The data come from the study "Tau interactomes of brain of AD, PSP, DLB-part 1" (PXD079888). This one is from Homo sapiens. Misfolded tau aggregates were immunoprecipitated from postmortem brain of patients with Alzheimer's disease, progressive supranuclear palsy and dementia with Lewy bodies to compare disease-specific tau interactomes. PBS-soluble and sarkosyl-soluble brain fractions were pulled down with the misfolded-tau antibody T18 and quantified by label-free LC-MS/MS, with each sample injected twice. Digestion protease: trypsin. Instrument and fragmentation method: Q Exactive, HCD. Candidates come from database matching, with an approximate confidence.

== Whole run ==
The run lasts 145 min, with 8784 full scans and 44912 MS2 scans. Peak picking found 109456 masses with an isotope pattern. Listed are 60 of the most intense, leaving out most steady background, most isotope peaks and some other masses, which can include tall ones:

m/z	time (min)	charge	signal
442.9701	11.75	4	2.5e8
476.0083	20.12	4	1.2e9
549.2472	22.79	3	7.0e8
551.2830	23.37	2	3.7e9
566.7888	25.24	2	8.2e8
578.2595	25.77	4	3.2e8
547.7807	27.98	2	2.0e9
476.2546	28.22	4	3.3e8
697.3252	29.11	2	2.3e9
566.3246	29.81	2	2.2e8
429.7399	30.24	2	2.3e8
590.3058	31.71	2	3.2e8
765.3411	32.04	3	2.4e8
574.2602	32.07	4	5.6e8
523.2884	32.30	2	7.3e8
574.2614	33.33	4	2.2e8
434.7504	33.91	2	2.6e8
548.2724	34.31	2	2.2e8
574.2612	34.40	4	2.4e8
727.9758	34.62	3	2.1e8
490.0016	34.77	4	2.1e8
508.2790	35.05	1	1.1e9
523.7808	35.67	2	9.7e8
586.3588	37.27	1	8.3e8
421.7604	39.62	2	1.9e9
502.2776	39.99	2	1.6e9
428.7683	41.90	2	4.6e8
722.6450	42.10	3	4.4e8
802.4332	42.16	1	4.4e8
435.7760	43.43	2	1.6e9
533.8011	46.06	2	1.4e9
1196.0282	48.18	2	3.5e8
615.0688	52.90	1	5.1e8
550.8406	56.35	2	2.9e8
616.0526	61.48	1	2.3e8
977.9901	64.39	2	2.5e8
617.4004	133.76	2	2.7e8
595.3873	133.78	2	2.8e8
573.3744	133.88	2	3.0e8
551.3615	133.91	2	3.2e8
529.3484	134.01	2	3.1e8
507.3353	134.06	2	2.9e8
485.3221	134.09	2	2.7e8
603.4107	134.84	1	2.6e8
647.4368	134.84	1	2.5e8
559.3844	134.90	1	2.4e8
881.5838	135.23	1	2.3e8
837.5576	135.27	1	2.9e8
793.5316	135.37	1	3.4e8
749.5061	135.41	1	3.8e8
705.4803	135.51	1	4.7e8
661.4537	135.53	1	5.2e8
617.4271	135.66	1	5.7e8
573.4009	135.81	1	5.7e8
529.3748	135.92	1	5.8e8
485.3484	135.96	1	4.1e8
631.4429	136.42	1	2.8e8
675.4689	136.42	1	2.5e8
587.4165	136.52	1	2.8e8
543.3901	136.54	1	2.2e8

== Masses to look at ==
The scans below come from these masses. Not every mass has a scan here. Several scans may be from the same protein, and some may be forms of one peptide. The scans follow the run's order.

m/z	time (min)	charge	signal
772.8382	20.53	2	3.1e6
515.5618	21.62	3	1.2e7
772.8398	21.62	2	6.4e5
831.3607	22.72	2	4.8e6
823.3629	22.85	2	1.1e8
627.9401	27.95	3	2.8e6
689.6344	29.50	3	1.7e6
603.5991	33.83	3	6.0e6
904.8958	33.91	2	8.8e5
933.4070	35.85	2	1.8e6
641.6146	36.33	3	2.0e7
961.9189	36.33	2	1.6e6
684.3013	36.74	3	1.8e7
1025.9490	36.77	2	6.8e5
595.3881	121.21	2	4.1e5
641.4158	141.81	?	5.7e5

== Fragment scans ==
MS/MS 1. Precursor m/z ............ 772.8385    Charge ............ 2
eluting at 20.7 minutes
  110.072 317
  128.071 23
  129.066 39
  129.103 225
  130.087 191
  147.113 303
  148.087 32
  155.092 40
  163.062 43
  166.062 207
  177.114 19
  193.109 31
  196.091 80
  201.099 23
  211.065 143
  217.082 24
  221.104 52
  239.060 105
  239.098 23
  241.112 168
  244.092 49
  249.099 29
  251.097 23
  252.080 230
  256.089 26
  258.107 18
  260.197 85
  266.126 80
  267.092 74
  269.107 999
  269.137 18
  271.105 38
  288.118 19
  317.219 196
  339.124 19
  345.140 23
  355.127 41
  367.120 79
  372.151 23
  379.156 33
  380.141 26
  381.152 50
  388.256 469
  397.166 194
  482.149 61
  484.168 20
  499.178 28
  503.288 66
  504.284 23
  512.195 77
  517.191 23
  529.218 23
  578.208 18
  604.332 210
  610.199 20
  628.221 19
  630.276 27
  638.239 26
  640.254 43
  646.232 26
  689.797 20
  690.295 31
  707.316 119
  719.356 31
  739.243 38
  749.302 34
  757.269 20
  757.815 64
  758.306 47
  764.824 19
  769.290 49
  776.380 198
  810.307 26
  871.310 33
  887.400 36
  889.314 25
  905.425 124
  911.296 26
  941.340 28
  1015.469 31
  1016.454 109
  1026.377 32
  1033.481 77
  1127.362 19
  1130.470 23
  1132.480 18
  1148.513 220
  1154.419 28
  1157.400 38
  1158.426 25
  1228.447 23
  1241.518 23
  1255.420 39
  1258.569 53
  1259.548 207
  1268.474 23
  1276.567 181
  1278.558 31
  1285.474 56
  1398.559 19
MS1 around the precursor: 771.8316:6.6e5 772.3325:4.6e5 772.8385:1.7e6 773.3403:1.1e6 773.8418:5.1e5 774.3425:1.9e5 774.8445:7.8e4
What each peak is: {"147.113": "y1 +K", "260.197": "y2 +L", "317.219": "y3 +G", "388.256": "y4 +A", "503.288": "y5 +D", "604.332": "y6 +T", "719.356": "y7 +D", "776.380": "y8 +G", "905.425": "y9 +E", "1033.481": "y10 +Q", "1148.513": "y11 +D", "1276.567": "y12 +Q", "707.316": "y13++ +H", "269.107": "b2 +MH", "397.166": "b3 +Q", "512.195": "b4 +D", "640.254": "b5 +Q", "769.290": "b6 +E", "941.340": "b8 +GD", "1228.447": "b11 +TDA", "1285.474": "b12 +G", "1398.559": "b13 +L", "129.103": "y1-H2O", "130.087": "y1-NH3", "1015.469": "y10-H2O", "1016.454": "y10-NH3", "1258.569": "y12-H2O", "1259.548": "y12-NH3", "630.276": "y12-NH3++", "251.097": "b2-H2O", "379.156": "b3-H2O", "380.141": "b3-NH3", "241.112": "a2", "129.066": "int. AG", "217.082": "int. DT", "244.092": "int. QD", "258.107": "int. QE", "266.126": "int. HQ", "288.118": "int. TDA", "345.140": "int. TDAG", "372.151": "int. QDQ", "381.152": "int. HQD", "110.072": "imm. H"}
Hits: {"MHQDQEGDTDAGLK": 0.99}
Source protein: Microtubule-associated protein tau (MAPT, P10636)

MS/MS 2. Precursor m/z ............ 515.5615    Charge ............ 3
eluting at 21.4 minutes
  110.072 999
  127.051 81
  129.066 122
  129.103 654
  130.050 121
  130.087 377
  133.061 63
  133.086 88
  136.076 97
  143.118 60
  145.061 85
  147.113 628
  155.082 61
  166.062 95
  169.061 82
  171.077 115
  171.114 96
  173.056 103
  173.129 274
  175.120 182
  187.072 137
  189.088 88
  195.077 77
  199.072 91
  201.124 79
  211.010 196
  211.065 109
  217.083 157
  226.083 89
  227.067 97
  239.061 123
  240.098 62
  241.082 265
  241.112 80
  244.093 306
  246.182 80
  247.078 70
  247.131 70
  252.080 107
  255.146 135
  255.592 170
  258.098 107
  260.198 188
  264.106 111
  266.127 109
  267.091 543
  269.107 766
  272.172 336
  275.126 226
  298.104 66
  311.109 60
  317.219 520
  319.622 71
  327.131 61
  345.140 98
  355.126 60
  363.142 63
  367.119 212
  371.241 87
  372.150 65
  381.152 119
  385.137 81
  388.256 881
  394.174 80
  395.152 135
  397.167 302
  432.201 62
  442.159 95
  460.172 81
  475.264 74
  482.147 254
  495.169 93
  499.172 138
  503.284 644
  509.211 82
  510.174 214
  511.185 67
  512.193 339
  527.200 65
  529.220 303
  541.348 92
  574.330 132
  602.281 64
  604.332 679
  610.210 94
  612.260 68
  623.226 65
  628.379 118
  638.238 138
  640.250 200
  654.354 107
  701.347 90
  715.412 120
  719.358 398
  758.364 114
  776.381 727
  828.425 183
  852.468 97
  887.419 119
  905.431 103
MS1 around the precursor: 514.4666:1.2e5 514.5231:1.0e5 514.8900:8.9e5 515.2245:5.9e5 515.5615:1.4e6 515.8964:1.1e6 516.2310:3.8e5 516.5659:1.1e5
Same neutral mass as scan 1, at another charge. Shared peaks include that scan's y2, y3, y4, y5, y6, y7, y8 and y9.
What each peak is: {"147.113": "y1 +K", "260.198": "y2 +L", "317.219": "y3 +G", "388.256": "y4 +A", "503.284": "y5 +D", "604.332": "y6 +T", "719.358": "y7 +D", "776.381": "y8 +G", "905.431": "y9 +E", "269.107": "b2 +MH", "397.167": "b3 +Q", "512.193": "b4 +D", "640.250": "b5 +Q", "129.103": "y1-H2O", "130.087": "y1-NH3", "701.347": "y7-H2O", "758.364": "y8-H2O", "887.419": "y9-H2O", "495.169": "b4-NH3", "623.226": "b5-NH3", "241.112": "a2", "612.260": "a5", "129.066": "int. AG", "143.118": "int. GL-CO", "145.061": "int. GD-CO", "169.061": "int. EG-H2O", "171.114": "int. GL", "173.056": "int. GD", "187.072": "int. EG", "189.088": "int. DT-CO", "199.072": "int. DT-H2O", "217.083": "int. DT", "244.093": "int. QD", "266.127": "int. HQ", "345.140": "int. TDAG", "372.150": "int. QDQ", "381.152": "int. HQD", "509.211": "int. HQDQ", "110.072": "imm. H"}
Hits: {"MHQDQEGDTDAGLK": 0.99}
Source protein: Microtubule-associated protein tau (MAPT, P10636)

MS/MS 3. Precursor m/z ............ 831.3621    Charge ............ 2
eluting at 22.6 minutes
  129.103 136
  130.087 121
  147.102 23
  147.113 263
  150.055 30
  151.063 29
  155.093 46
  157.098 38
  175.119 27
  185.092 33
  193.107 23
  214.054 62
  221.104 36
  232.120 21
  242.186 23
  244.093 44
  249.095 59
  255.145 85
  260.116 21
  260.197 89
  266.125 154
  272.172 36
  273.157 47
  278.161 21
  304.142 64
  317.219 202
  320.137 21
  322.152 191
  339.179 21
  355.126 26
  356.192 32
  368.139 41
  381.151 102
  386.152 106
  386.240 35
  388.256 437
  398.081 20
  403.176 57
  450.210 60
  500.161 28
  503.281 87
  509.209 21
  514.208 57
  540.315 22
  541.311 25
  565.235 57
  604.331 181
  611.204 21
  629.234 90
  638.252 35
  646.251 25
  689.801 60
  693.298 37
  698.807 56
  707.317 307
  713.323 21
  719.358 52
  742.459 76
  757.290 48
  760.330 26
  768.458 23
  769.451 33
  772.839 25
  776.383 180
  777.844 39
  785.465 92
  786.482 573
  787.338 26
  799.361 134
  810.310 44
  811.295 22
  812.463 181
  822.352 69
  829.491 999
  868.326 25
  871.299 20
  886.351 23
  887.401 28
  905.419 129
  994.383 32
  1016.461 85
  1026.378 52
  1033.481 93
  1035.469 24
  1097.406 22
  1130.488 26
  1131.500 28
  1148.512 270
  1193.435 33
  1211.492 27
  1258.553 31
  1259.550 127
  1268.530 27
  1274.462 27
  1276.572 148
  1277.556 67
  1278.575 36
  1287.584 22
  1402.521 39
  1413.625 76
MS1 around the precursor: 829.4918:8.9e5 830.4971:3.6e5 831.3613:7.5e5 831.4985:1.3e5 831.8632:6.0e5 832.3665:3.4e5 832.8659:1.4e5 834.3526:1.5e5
Relative to scan 2, this peptide measures about 117.05 Da heavier. Recurring here: scan 2's y2, y3, y4, y5, y6, y7, y8 and y9. Shifted by that mass: that scan's b2 to 386.152 (b3 here), b3 to 514.208 (b4 here), b4 to 629.234 (b5 here), b5 to 757.290 (b6 here).
What each peak is: {"147.113": "y1 +K", "260.197": "y2 +L", "317.219": "y3 +G", "388.256": "y4 +A", "503.281": "y5 +D", "604.331": "y6 +T", "719.358": "y7 +D", "776.383": "y8 +G", "905.419": "y9 +E", "1033.481": "y10 +Q", "1148.512": "y11 +D", "1276.572": "y12 +Q", "1413.625": "y13 +H", "707.317": "y13++", "249.095": "b2 +TM(ox)", "386.152": "b3 +H", "514.208": "b4 +Q", "629.234": "b5 +D", "757.290": "b6 +Q", "886.351": "b7 +E", "1274.462": "b11", "1402.521": "b13 +AG", "129.103": "y1-H2O", "130.087": "y1-NH3", "242.186": "y2-H2O", "887.401": "y9-H2O", "1016.461": "y10-NH3", "1130.488": "y11-H2O", "1131.500": "y11-NH3", "1258.553": "y12-H2O", "1259.550": "y12-NH3", "698.807": "y13-NH3++", "185.092": "b2-CH4SO", "322.152": "b3-CH4SO", "368.139": "b3-H2O", "450.210": "b4-CH4SO", "565.235": "b5-CH4SO", "693.298": "b6-CH4SO", "868.326": "b7-H2O", "994.383": "b9-CH4SO", "799.361": "p-CH4SO++", "822.352": "p-H2O++", "244.093": "int. QD", "266.125": "int. HQ", "381.151": "int. HQD", "509.209": "int. HQDQ"}
Hits: {"TM(ox)HQDQEGDTDAGLK": 0.99}
Source protein: Microtubule-associated protein tau (MAPT, P10636)

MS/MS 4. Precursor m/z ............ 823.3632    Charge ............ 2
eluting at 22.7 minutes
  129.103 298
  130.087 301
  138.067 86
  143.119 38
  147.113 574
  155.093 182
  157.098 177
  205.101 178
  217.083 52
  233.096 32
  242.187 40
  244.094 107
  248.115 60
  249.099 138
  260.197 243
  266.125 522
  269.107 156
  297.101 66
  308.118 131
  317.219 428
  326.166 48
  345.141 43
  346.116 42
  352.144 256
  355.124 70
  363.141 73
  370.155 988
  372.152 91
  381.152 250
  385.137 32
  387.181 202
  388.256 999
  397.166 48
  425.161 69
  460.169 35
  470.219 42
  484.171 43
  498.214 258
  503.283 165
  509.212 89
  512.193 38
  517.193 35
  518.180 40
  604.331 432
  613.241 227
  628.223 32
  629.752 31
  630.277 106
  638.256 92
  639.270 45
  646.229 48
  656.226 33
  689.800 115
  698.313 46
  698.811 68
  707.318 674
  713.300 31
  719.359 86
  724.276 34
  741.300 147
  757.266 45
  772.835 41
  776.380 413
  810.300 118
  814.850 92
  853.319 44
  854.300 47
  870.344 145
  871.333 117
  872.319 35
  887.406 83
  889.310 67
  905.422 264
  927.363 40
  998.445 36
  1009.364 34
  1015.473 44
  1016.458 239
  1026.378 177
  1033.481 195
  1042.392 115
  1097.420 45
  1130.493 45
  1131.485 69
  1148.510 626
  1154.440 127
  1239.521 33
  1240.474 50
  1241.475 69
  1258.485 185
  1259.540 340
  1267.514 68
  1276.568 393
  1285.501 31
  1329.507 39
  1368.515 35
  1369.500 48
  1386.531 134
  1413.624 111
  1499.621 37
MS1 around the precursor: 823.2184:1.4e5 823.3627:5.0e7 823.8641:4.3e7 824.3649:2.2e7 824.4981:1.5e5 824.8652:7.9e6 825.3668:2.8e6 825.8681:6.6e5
Relative to scan 3, the neutral mass is about 16.00 Da lighter. Recurring here: that scan's y7, y8, y9, y10, y11, y12, y13 and y13++. Moved by the same mass: scan 3's b2 to 233.096, b3 to 370.155, b4 to 498.214, b5 to 613.241, b6 to 741.300.
What each peak is: {"147.113": "y1 +K", "260.197": "y2 +L", "317.219": "y3 +G", "388.256": "y4 +A", "503.283": "y5 +D", "604.331": "y6 +T", "719.359": "y7 +D", "776.380": "y8 +G", "905.422": "y9 +E", "1033.481": "y10 +Q", "1148.510": "y11 +D", "1276.568": "y12 +Q", "1413.624": "y13 +H", "707.318": "y13++", "772.835": "y14++ +M", "233.096": "b2 +TM", "370.155": "b3 +H", "498.214": "b4 +Q", "613.241": "b5 +D", "741.300": "b6 +Q", "870.344": "b7 +E", "927.363": "b8 +G", "1042.392": "b9 +D", "1329.507": "b12 +TDA", "1386.531": "b13 +G", "1499.621": "b14 +L", "129.103": "y1-H2O", "130.087": "y1-NH3", "242.187": "y2-H2O", "887.406": "y9-H2O", "1015.473": "y10-H2O", "1016.458": "y10-NH3", "1130.493": "y11-H2O", "1131.485": "y11-NH3", "1259.540": "y12-NH3", "630.277": "y12-NH3++", "698.313": "y13-H2O++", "698.811": "y13-NH3++", "352.144": "b3-H2O", "724.276": "b6-NH3", "853.319": "b7-NH3", "1368.515": "b13-H2O", "1369.500": "b13-NH3", "205.101": "a2", "470.219": "a4", "713.300": "a6", "814.850": "p-NH3++", "217.083": "int. DT", "244.094": "int. QD", "266.125": "int. HQ", "269.107": "int. MH", "345.141": "int. TDAG", "372.152": "int. QDQ", "381.152": "int. HQD", "397.166": "int. MHQ", "509.212": "int. HQDQ", "512.193": "int. MHQD"}
Hits: {"TMHQDQEGDTDAGLK": 0.99}
Source protein: Microtubule-associated protein tau (MAPT, P10636)

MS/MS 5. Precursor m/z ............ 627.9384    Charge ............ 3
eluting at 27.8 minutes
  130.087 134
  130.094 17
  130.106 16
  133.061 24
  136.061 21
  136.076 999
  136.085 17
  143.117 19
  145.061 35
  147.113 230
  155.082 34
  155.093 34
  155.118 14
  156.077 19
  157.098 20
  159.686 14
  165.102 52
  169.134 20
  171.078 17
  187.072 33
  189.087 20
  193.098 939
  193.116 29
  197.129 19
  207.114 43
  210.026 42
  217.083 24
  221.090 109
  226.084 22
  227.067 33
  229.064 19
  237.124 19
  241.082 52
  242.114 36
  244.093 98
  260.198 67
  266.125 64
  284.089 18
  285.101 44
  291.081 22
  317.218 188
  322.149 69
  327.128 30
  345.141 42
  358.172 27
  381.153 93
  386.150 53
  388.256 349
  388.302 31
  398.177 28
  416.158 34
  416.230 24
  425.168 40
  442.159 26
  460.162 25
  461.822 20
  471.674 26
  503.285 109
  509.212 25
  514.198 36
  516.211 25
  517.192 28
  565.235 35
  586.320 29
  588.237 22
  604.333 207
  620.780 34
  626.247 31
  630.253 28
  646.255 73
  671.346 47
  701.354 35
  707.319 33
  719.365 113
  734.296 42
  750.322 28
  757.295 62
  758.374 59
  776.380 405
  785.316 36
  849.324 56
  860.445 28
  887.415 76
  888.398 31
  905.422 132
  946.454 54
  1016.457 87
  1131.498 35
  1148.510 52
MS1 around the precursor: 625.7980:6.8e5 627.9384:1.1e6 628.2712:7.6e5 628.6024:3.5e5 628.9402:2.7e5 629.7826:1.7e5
Compared with scan 3, the neutral mass is about 220.08 Da heavier. Shared peaks include that scan's y4, y5, y6, y7, y8, y9, y11 and y13++. Shifted by that mass: that scan's b4 to 734.296 (b6 here), b5 to 849.324 (b7 here).
What each peak is: {"147.113": "y1 +K", "260.198": "y2 +L", "317.218": "y3 +G", "388.256": "y4 +A", "503.285": "y5 +D", "604.333": "y6 +T", "719.365": "y7 +D", "776.380": "y8 +G", "905.422": "y9 +E", "1148.510": "y11 +DQ", "707.319": "y13++ +HQ", "221.090": "b2 +GY", "734.296": "b6", "849.324": "b7 +D", "425.168": "b7++", "130.087": "y1-NH3", "586.320": "y6-H2O", "701.354": "y7-H2O", "758.374": "y8-H2O", "887.415": "y9-H2O", "888.398": "y9-NH3", "1016.457": "y10-NH3", "416.158": "b7-H2O++", "193.098": "a2", "187.072": "int. EG", "189.087": "int. DT-CO", "217.083": "int. DT", "244.093": "int. QD", "266.125": "int. HQ", "285.101": "int. M(ox)H", "345.141": "int. TDAG", "381.153": "int. HQD", "386.150": "int. TM(ox)H", "509.212": "int. HQDQ", "136.076": "imm. Y"}
Hits: {"GYTM(ox)HQDQEGDTDAGLK": 0.99}
Source protein: Microtubule-associated protein tau (MAPT, P10636)

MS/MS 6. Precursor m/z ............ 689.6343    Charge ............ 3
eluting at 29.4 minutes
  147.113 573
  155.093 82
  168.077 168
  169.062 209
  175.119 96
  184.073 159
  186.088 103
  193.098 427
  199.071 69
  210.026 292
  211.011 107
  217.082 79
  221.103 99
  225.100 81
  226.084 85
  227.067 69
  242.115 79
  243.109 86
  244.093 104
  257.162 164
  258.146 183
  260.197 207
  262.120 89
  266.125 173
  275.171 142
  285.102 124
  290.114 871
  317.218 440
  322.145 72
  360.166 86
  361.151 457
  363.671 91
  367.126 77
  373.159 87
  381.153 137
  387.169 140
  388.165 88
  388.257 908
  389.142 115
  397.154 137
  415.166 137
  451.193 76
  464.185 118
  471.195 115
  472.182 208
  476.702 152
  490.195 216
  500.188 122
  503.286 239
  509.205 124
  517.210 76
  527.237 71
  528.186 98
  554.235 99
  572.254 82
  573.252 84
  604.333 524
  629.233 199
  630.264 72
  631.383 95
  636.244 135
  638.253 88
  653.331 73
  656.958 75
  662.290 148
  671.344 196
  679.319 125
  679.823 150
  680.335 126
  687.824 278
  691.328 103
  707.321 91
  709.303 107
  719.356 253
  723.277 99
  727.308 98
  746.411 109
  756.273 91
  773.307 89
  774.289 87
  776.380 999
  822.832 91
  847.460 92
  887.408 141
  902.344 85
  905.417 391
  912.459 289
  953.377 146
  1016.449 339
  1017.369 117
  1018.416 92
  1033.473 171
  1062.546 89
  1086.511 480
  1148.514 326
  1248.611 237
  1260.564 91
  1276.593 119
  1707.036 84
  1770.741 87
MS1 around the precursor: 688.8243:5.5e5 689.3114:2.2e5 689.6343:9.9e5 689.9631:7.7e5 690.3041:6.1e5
Against scan 5, this peptide measures about 185.09 Da heavier. Recurring here: scan 5's y4, y5, y6, y7, y8, y9, y11 and y13++.
What each peak is: {"147.113": "y1 +K", "260.197": "y2 +L", "317.218": "y3 +G", "388.257": "y4 +A", "503.286": "y5 +D", "604.333": "y6 +T", "719.356": "y7 +D", "776.380": "y8 +G", "905.417": "y9 +E", "1033.473": "y10 +Q", "1148.514": "y11 +D", "707.321": "y13++ +HQ", "186.088": "b2 +QG", "243.109": "b3 +G", "887.408": "y9-H2O", "1016.449": "y10-NH3", "630.264": "y12-NH3++", "822.832": "y15-NH3++", "168.077": "b2-H2O", "169.062": "b2-NH3", "225.100": "b3-H2O", "226.084": "b3-NH3", "388.165": "b4-H2O", "389.142": "b4-NH3", "490.195": "b5-NH3", "636.244": "b6-H2O", "773.307": "b7-H2O", "774.289": "b7-NH3", "902.344": "b8-NH3", "451.193": "b8-H2O++", "1017.369": "b9-NH3", "723.277": "b13-H2O++", "199.071": "int. DT-H2O", "217.082": "int. DT", "244.093": "int. QD", "266.125": "int. HQ", "285.102": "int. M(ox)H", "381.153": "int. HQD", "528.186": "int. M(ox)HQD"}
Hits: {"QGGYTM(ox)HQDQEGDTDAGLK": 0.99}
Source protein: Microtubule-associated protein tau (MAPT, P10636)

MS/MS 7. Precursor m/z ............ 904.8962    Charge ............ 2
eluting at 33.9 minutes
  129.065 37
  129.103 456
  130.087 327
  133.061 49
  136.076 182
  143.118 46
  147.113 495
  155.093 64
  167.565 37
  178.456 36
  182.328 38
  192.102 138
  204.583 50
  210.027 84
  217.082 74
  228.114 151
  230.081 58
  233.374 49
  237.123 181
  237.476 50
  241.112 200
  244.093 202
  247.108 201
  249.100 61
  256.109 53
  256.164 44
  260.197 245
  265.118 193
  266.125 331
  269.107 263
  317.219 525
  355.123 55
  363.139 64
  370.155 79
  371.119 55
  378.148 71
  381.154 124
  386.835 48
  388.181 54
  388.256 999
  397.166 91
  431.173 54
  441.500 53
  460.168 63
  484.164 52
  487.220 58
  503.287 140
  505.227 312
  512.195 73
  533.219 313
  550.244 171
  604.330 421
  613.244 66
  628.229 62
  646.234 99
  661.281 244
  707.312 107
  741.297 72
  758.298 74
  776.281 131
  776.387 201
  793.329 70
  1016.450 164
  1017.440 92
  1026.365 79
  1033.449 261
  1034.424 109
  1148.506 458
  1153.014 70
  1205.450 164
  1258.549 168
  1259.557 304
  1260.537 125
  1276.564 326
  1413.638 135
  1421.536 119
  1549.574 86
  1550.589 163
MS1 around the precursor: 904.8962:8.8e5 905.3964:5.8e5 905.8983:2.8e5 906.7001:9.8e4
Against scan 4, the neutral mass is about 163.07 Da heavier. Recurring here: that scan's y4, y5, y6, y8, y11, y12, y13 and y13++. Shifted by that mass: that scan's b3 to 533.219 (b4 here), b4 to 661.281 (b5 here), b9 to 1205.450 (b10 here), b13 to 1549.574 (b14 here).
What each peak is: {"147.113": "y1 +K", "260.197": "y2 +L", "317.219": "y3 +G", "388.256": "y4 +A", "503.287": "y5 +D", "604.330": "y6 +T", "776.387": "y8 +GD", "1148.506": "y11 +DQE", "1276.564": "y12 +Q", "1413.638": "y13 +H", "707.312": "y13++", "265.118": "b2 +YT", "533.219": "b4 +MH", "661.281": "b5 +Q", "1205.450": "b10", "1421.536": "b12 +TD", "1549.574": "b14 +AG", "129.103": "y1-H2O", "130.087": "y1-NH3", "1016.450": "y10-NH3", "1258.549": "y12-H2O", "1259.557": "y12-NH3", "247.108": "b2-H2O", "378.148": "b3-H2O", "758.298": "b6-H2O", "237.123": "a2", "505.227": "a4", "129.065": "int. AG", "217.082": "int. DT", "241.112": "int. MH-CO", "244.093": "int. QD", "266.125": "int. HQ", "269.107": "int. MH", "370.155": "int. TMH", "381.154": "int. HQD", "397.166": "int. MHQ", "512.195": "int. MHQD", "136.076": "imm. Y"}
Hits: {"YTMHQDQEGDTDAGLK": 0.99}
Source protein: Microtubule-associated protein tau (MAPT, P10636)

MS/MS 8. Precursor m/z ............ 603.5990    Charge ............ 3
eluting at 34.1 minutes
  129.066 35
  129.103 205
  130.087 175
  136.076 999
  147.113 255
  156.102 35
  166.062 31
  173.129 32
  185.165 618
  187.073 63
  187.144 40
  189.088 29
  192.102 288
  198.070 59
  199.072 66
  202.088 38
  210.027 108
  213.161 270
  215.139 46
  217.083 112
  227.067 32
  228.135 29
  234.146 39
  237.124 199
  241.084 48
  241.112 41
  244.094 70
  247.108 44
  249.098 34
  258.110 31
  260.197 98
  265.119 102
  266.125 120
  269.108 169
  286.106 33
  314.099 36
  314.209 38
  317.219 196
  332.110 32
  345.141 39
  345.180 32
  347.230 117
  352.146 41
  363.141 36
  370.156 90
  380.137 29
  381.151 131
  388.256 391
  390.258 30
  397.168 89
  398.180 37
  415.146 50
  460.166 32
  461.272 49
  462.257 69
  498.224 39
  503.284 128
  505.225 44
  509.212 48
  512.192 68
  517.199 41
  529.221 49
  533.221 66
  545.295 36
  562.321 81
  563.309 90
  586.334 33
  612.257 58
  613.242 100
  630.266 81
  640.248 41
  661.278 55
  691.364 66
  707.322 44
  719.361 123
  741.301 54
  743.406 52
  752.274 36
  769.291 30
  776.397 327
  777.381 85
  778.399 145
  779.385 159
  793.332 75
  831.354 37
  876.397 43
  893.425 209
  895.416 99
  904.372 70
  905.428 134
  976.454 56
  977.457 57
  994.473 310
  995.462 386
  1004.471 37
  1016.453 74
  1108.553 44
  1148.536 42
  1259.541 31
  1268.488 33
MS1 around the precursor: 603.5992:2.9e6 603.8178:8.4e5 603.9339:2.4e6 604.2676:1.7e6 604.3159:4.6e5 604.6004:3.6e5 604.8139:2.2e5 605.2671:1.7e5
The same neutral mass as scan 7, in a different charge state and at about the same time. The peaks in common include that scan's b4, b5, y1, y2, y3, y4, y5 and y13++.
What each peak is: {"147.113": "y1 +K", "260.197": "y2 +L", "317.219": "y3 +G", "388.256": "y4 +A", "503.284": "y5 +D", "719.361": "y7 +DT", "905.428": "y9 +EG", "707.322": "y13++", "265.119": "b2 +YT", "533.221": "b4 +MH", "661.278": "b5 +Q", "904.372": "b7 +DQ", "129.103": "y1-H2O", "130.087": "y1-NH3", "1016.453": "y10-NH3", "1259.541": "y12-NH3", "247.108": "b2-H2O", "258.110": "b4-H2O++", "237.124": "a2", "505.225": "a4", "244.094": "int. DAG", "314.099": "int. DTD-H2O", "332.110": "int. DTD", "345.141": "int. TDAG", "352.146": "int. TMH-H2O", "370.156": "int. TMH", "381.151": "int. HQD", "397.168": "int. MHQ", "509.212": "int. HQDQ", "512.192": "int. MHQD", "136.076": "imm. Y"}
Hits: {"YTMHQDQEGDTDAGLK": 0.99}
Source protein: Microtubule-associated protein tau (MAPT, P10636)

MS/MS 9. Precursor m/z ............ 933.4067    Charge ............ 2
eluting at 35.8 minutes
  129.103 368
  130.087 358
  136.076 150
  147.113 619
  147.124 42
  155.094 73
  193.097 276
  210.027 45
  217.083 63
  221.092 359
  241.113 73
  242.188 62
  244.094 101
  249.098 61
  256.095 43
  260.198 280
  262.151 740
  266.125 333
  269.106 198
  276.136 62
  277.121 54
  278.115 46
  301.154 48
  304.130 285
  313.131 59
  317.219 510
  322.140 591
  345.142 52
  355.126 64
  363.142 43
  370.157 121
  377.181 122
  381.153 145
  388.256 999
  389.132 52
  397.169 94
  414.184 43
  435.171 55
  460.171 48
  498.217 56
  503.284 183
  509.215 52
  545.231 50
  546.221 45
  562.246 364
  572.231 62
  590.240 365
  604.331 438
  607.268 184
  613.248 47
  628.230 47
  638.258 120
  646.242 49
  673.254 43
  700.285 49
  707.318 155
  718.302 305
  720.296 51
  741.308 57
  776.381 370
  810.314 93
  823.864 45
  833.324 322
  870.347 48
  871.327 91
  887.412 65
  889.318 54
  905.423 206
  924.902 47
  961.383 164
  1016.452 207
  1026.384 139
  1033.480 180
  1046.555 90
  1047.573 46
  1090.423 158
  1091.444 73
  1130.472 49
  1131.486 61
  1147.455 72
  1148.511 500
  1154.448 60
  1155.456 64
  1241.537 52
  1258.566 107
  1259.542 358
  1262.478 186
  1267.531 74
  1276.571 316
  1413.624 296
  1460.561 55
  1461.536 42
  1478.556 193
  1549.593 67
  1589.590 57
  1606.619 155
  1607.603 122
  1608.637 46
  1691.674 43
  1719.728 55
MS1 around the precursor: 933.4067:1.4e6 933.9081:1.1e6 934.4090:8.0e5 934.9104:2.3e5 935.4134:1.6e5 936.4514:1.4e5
Compared with scan 5, the neutral mass is about 15.99 Da lighter. Recurring here: that scan's y3, y4, y5, y6, y8, y9, y11 and y13++. Moved by the same mass: scan 5's b6 to 718.302, b7 to 833.324.
What each peak is: {"147.113": "y1 +K", "260.198": "y2 +L", "317.219": "y3 +G", "388.256": "y4 +A", "503.284": "y5 +D", "604.331": "y6 +T", "776.381": "y8 +GD", "905.423": "y9 +E", "1033.480": "y10 +Q", "1148.511": "y11 +D", "1276.571": "y12 +Q", "1413.624": "y13 +H", "707.318": "y13++", "221.092": "b2 +GY", "322.140": "b3 +T", "590.240": "b5 +MH", "718.302": "b6 +Q", "833.324": "b7 +D", "961.383": "b8 +Q", "1090.423": "b9 +E", "1147.455": "b10 +G", "1262.478": "b11 +D", "1478.556": "b13 +TD", "1549.593": "b14 +A", "1606.619": "b15 +G", "129.103": "y1-H2O", "130.087": "y1-NH3", "242.188": "y2-H2O", "887.412": "y9-H2O", "1016.452": "y10-NH3", "1131.486": "y11-NH3", "1258.566": "y12-H2O", "1259.542": "y12-NH3", "304.130": "b3-H2O", "435.171": "b4-H2O", "572.231": "b5-H2O", "700.285": "b6-H2O", "673.254": "b12-H2O++", "1461.536": "b13-NH3", "1589.590": "b15-NH3", "193.097": "a2", "562.246": "a5", "924.902": "p-NH3++", "217.083": "int. DT", "241.113": "int. MH-CO", "244.094": "int. QD", "266.125": "int. HQ", "269.106": "int. MH", "345.142": "int. TDAG", "370.157": "int. TMH", "381.153": "int. HQD", "389.132": "int. GDTD", "397.169": "int. MHQ", "498.217": "int. TMHQ", "509.215": "int. HQDQ", "136.076": "imm. Y"}
Hits: {"GYTMHQDQEGDTDAGLK": 0.99}
Source protein: Microtubule-associated protein tau (MAPT, P10636)

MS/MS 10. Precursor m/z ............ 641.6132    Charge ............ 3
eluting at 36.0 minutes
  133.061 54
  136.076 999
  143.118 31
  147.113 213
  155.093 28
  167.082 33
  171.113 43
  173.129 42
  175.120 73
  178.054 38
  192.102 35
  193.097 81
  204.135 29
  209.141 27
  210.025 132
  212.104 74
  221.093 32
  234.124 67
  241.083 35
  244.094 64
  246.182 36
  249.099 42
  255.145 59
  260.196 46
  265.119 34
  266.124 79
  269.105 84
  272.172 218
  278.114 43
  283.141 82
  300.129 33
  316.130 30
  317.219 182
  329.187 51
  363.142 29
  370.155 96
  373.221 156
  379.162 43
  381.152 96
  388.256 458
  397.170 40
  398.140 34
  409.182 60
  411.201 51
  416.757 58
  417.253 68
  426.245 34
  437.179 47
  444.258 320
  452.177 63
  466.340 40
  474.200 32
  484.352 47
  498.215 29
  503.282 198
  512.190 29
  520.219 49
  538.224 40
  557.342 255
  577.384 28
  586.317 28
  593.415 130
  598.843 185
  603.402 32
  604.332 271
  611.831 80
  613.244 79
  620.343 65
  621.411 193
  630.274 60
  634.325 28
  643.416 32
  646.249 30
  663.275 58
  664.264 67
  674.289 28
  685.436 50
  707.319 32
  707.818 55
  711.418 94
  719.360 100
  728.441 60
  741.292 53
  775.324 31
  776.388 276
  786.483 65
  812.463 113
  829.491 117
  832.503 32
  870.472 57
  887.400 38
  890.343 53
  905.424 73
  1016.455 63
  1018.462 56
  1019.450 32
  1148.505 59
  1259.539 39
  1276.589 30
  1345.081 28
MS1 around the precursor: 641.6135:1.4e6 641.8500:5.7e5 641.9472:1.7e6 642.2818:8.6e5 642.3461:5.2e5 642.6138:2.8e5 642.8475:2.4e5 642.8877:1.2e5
Relative to scan 9, this peptide measures about 57.02 Da heavier. Recurring here: scan 9's y3, y4, y5, y6, y8, y9, y11 and y13++. Moved by the same mass: that scan's b2 to 278.114 (b3 here), b3 to 379.162 (b4 here), b6 to 775.324 (b7 here), b7 to 890.343 (b8 here).
What each peak is: {"147.113": "y1 +K", "260.196": "y2 +L", "317.219": "y3 +G", "388.256": "y4 +A", "503.282": "y5 +D", "604.332": "y6 +T", "719.360": "y7 +D", "776.388": "y8 +G", "905.424": "y9 +E", "1148.505": "y11 +DQ", "707.319": "y13++ +HQ", "278.114": "b3 +GGY", "379.162": "b4 +T", "775.324": "b7 +MHQ", "890.343": "b8 +D", "586.317": "y6-H2O", "887.400": "y9-H2O", "1016.455": "y10-NH3", "1259.539": "y12-NH3", "630.274": "y12-NH3++", "244.094": "int. DAG", "370.155": "int. TMH", "381.152": "int. HQD", "498.215": "int. TMHQ", "512.190": "int. MHQD", "136.076": "imm. Y", "707.818": "y13++ iso1"}
Hits: {"GGYTMHQDQEGDTDAGLK": 0.99}
Source protein: Microtubule-associated protein tau (MAPT, P10636)

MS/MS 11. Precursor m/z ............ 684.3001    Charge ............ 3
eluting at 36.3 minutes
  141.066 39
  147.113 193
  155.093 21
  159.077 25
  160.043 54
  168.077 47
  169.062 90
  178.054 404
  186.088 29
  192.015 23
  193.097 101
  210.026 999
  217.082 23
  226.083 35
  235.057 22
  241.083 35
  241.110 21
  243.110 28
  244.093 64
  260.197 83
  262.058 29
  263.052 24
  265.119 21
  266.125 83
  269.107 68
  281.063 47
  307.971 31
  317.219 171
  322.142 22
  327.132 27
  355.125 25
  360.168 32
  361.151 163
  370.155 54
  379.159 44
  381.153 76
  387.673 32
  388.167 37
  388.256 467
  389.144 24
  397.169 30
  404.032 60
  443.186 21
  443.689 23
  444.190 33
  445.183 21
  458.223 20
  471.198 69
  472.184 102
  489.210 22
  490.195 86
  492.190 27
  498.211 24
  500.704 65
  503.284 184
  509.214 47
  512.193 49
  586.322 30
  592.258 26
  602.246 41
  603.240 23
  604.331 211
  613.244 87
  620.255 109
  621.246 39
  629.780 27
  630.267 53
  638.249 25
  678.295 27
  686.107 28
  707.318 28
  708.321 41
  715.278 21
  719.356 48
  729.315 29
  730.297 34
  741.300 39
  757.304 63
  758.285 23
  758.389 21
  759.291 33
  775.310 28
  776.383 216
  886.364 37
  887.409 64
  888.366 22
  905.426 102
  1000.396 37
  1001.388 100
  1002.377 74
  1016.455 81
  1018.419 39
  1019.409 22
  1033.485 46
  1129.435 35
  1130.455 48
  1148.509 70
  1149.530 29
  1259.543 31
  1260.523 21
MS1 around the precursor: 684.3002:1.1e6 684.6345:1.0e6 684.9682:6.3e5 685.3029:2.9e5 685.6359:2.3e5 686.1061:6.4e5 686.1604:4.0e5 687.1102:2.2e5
Compared with scan 6, the neutral mass is about 16.00 Da lighter. The peaks in common include scan 6's y5, y6, y7, y8, y9, y10, y11 and y13++.
What each peak is: {"147.113": "y1 +K", "260.197": "y2 +L", "317.219": "y3 +G", "388.256": "y4 +A", "503.284": "y5 +D", "604.331": "y6 +T", "719.356": "y7 +D", "776.383": "y8 +G", "905.426": "y9 +E", "1033.485": "y10 +Q", "1148.509": "y11 +D", "707.318": "y13++ +HQ", "186.088": "b2 +QG", "243.110": "b3 +G", "388.167": "b7++", "1018.419": "b9 +QD", "586.322": "y6-H2O", "887.409": "y9-H2O", "1016.455": "y10-NH3", "1259.543": "y12-NH3", "629.780": "y12-H2O++", "630.267": "y12-NH3++", "168.077": "b2-H2O", "169.062": "b2-NH3", "226.083": "b3-NH3", "389.144": "b4-NH3", "489.210": "b5-H2O", "490.195": "b5-NH3", "620.255": "b6-H2O", "757.304": "b7-H2O", "758.285": "b7-NH3", "379.159": "b7-H2O++", "886.364": "b8-NH3", "443.186": "b8-H2O++", "1000.396": "b9-H2O", "1001.388": "b9-NH3", "500.704": "b9-H2O++", "1129.435": "b10-NH3", "715.278": "b13-H2O++", "678.295": "p-H2O+++", "217.082": "int. DT", "244.093": "int. QD", "265.119": "int. YT", "266.125": "int. HQ", "269.107": "int. MH", "322.142": "int. GYT", "370.155": "int. TMH", "381.153": "int. HQD", "397.169": "int. MHQ", "498.211": "int. TMHQ", "509.214": "int. HQDQ", "512.193": "int. MHQD", "443.689": "b8-H2O++ iso1"}
Hits: {"QGGYTMHQDQEGDTDAGLK": 0.99}
Source protein: Microtubule-associated protein tau (MAPT, P10636)

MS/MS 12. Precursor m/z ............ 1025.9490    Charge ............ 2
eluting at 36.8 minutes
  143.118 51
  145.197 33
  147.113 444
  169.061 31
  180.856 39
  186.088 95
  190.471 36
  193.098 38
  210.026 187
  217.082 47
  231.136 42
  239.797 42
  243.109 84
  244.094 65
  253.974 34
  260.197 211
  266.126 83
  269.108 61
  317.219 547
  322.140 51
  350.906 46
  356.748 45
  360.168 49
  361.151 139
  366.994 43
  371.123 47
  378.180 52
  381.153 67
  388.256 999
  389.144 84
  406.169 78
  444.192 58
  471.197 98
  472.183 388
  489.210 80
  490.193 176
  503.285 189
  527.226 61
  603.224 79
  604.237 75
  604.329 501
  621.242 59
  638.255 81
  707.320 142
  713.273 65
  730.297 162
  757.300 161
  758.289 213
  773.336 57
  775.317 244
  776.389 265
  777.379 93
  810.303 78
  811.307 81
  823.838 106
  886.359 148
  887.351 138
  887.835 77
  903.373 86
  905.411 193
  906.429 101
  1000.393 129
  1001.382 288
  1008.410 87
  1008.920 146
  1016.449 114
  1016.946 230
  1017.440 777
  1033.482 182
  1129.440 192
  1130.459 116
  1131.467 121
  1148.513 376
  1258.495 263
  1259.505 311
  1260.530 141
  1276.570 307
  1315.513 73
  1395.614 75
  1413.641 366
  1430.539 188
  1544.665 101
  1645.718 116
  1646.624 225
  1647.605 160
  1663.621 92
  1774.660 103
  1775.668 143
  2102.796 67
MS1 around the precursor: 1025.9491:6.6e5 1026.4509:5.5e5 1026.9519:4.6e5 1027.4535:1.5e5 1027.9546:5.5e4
Same neutral mass as scan 11, at another charge. The peaks in common include that scan's y4, y5, y6, y8, y9, y10, y11 and y13++.
What each peak is: {"147.113": "y1 +K", "260.197": "y2 +L", "317.219": "y3 +G", "388.256": "y4 +A", "503.285": "y5 +D", "604.329": "y6 +T", "776.389": "y8 +GD", "905.411": "y9 +E", "1033.482": "y10 +Q", "1148.513": "y11 +D", "1276.570": "y12 +Q", "1413.641": "y13 +H", "707.320": "y13++", "1544.665": "y14 +M", "1645.718": "y15 +T", "186.088": "b2 +QG", "243.109": "b3 +G", "406.169": "b4 +Y", "638.255": "b6 +TM", "775.317": "b7 +H", "903.373": "b8 +Q", "1663.621": "b15", "1016.449": "y10-NH3", "1131.467": "y11-NH3", "1395.614": "y13-H2O", "169.061": "b2-NH3", "389.144": "b4-NH3", "489.210": "b5-H2O", "490.193": "b5-NH3", "621.242": "b6-NH3", "757.300": "b7-H2O", "758.289": "b7-NH3", "886.359": "b8-NH3", "1000.393": "b9-H2O", "1001.382": "b9-NH3", "1129.440": "b10-NH3", "1258.495": "b11-NH3", "1315.513": "b12-NH3", "1430.539": "b13-NH3", "1646.624": "b15-NH3", "1774.660": "b17-NH3", "887.351": "b17-H2O++", "887.835": "b17-NH3++", "378.180": "a4", "1016.946": "p-H2O++", "1017.440": "p-NH3++", "217.082": "int. DT", "244.094": "int. QD", "266.126": "int. HQ", "269.108": "int. MH", "322.140": "int. GYT", "381.153": "int. HQD", "1259.505": "b11-NH3 iso1", "1775.668": "b17-NH3 iso1"}
Hits: {"QGGYTMHQDQEGDTDAGLK": 0.99}
Source protein: Microtubule-associated protein tau (MAPT, P10636)

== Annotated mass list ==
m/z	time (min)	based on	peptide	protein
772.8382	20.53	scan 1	MHQDQEGDTDAGLK	MAPT
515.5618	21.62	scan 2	MHQDQEGDTDAGLK	MAPT
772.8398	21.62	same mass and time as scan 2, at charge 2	MHQDQEGDTDAGLK	MAPT
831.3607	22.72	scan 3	TM(ox)HQDQEGDTDAGLK	MAPT
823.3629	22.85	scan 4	TMHQDQEGDTDAGLK	MAPT
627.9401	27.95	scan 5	GYTM(ox)HQDQEGDTDAGLK	MAPT
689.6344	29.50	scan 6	QGGYTM(ox)HQDQEGDTDAGLK	MAPT
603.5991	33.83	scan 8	YTMHQDQEGDTDAGLK	MAPT
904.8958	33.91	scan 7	YTMHQDQEGDTDAGLK	MAPT
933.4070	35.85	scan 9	GYTMHQDQEGDTDAGLK	MAPT
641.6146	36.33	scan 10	GGYTMHQDQEGDTDAGLK	MAPT
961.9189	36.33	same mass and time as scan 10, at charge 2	GGYTMHQDQEGDTDAGLK	MAPT
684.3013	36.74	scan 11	QGGYTMHQDQEGDTDAGLK	MAPT
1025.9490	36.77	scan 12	QGGYTMHQDQEGDTDAGLK	MAPT
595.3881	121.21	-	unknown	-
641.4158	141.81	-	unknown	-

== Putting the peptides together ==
- Scans 1, 2, 3, 4, 5, 6, 7, 8, 9, 10, 11 and 12: 6 peptides of Microtubule-associated protein tau (MAPT, P10636). These scans cover residues 26-44 of its 758 residues.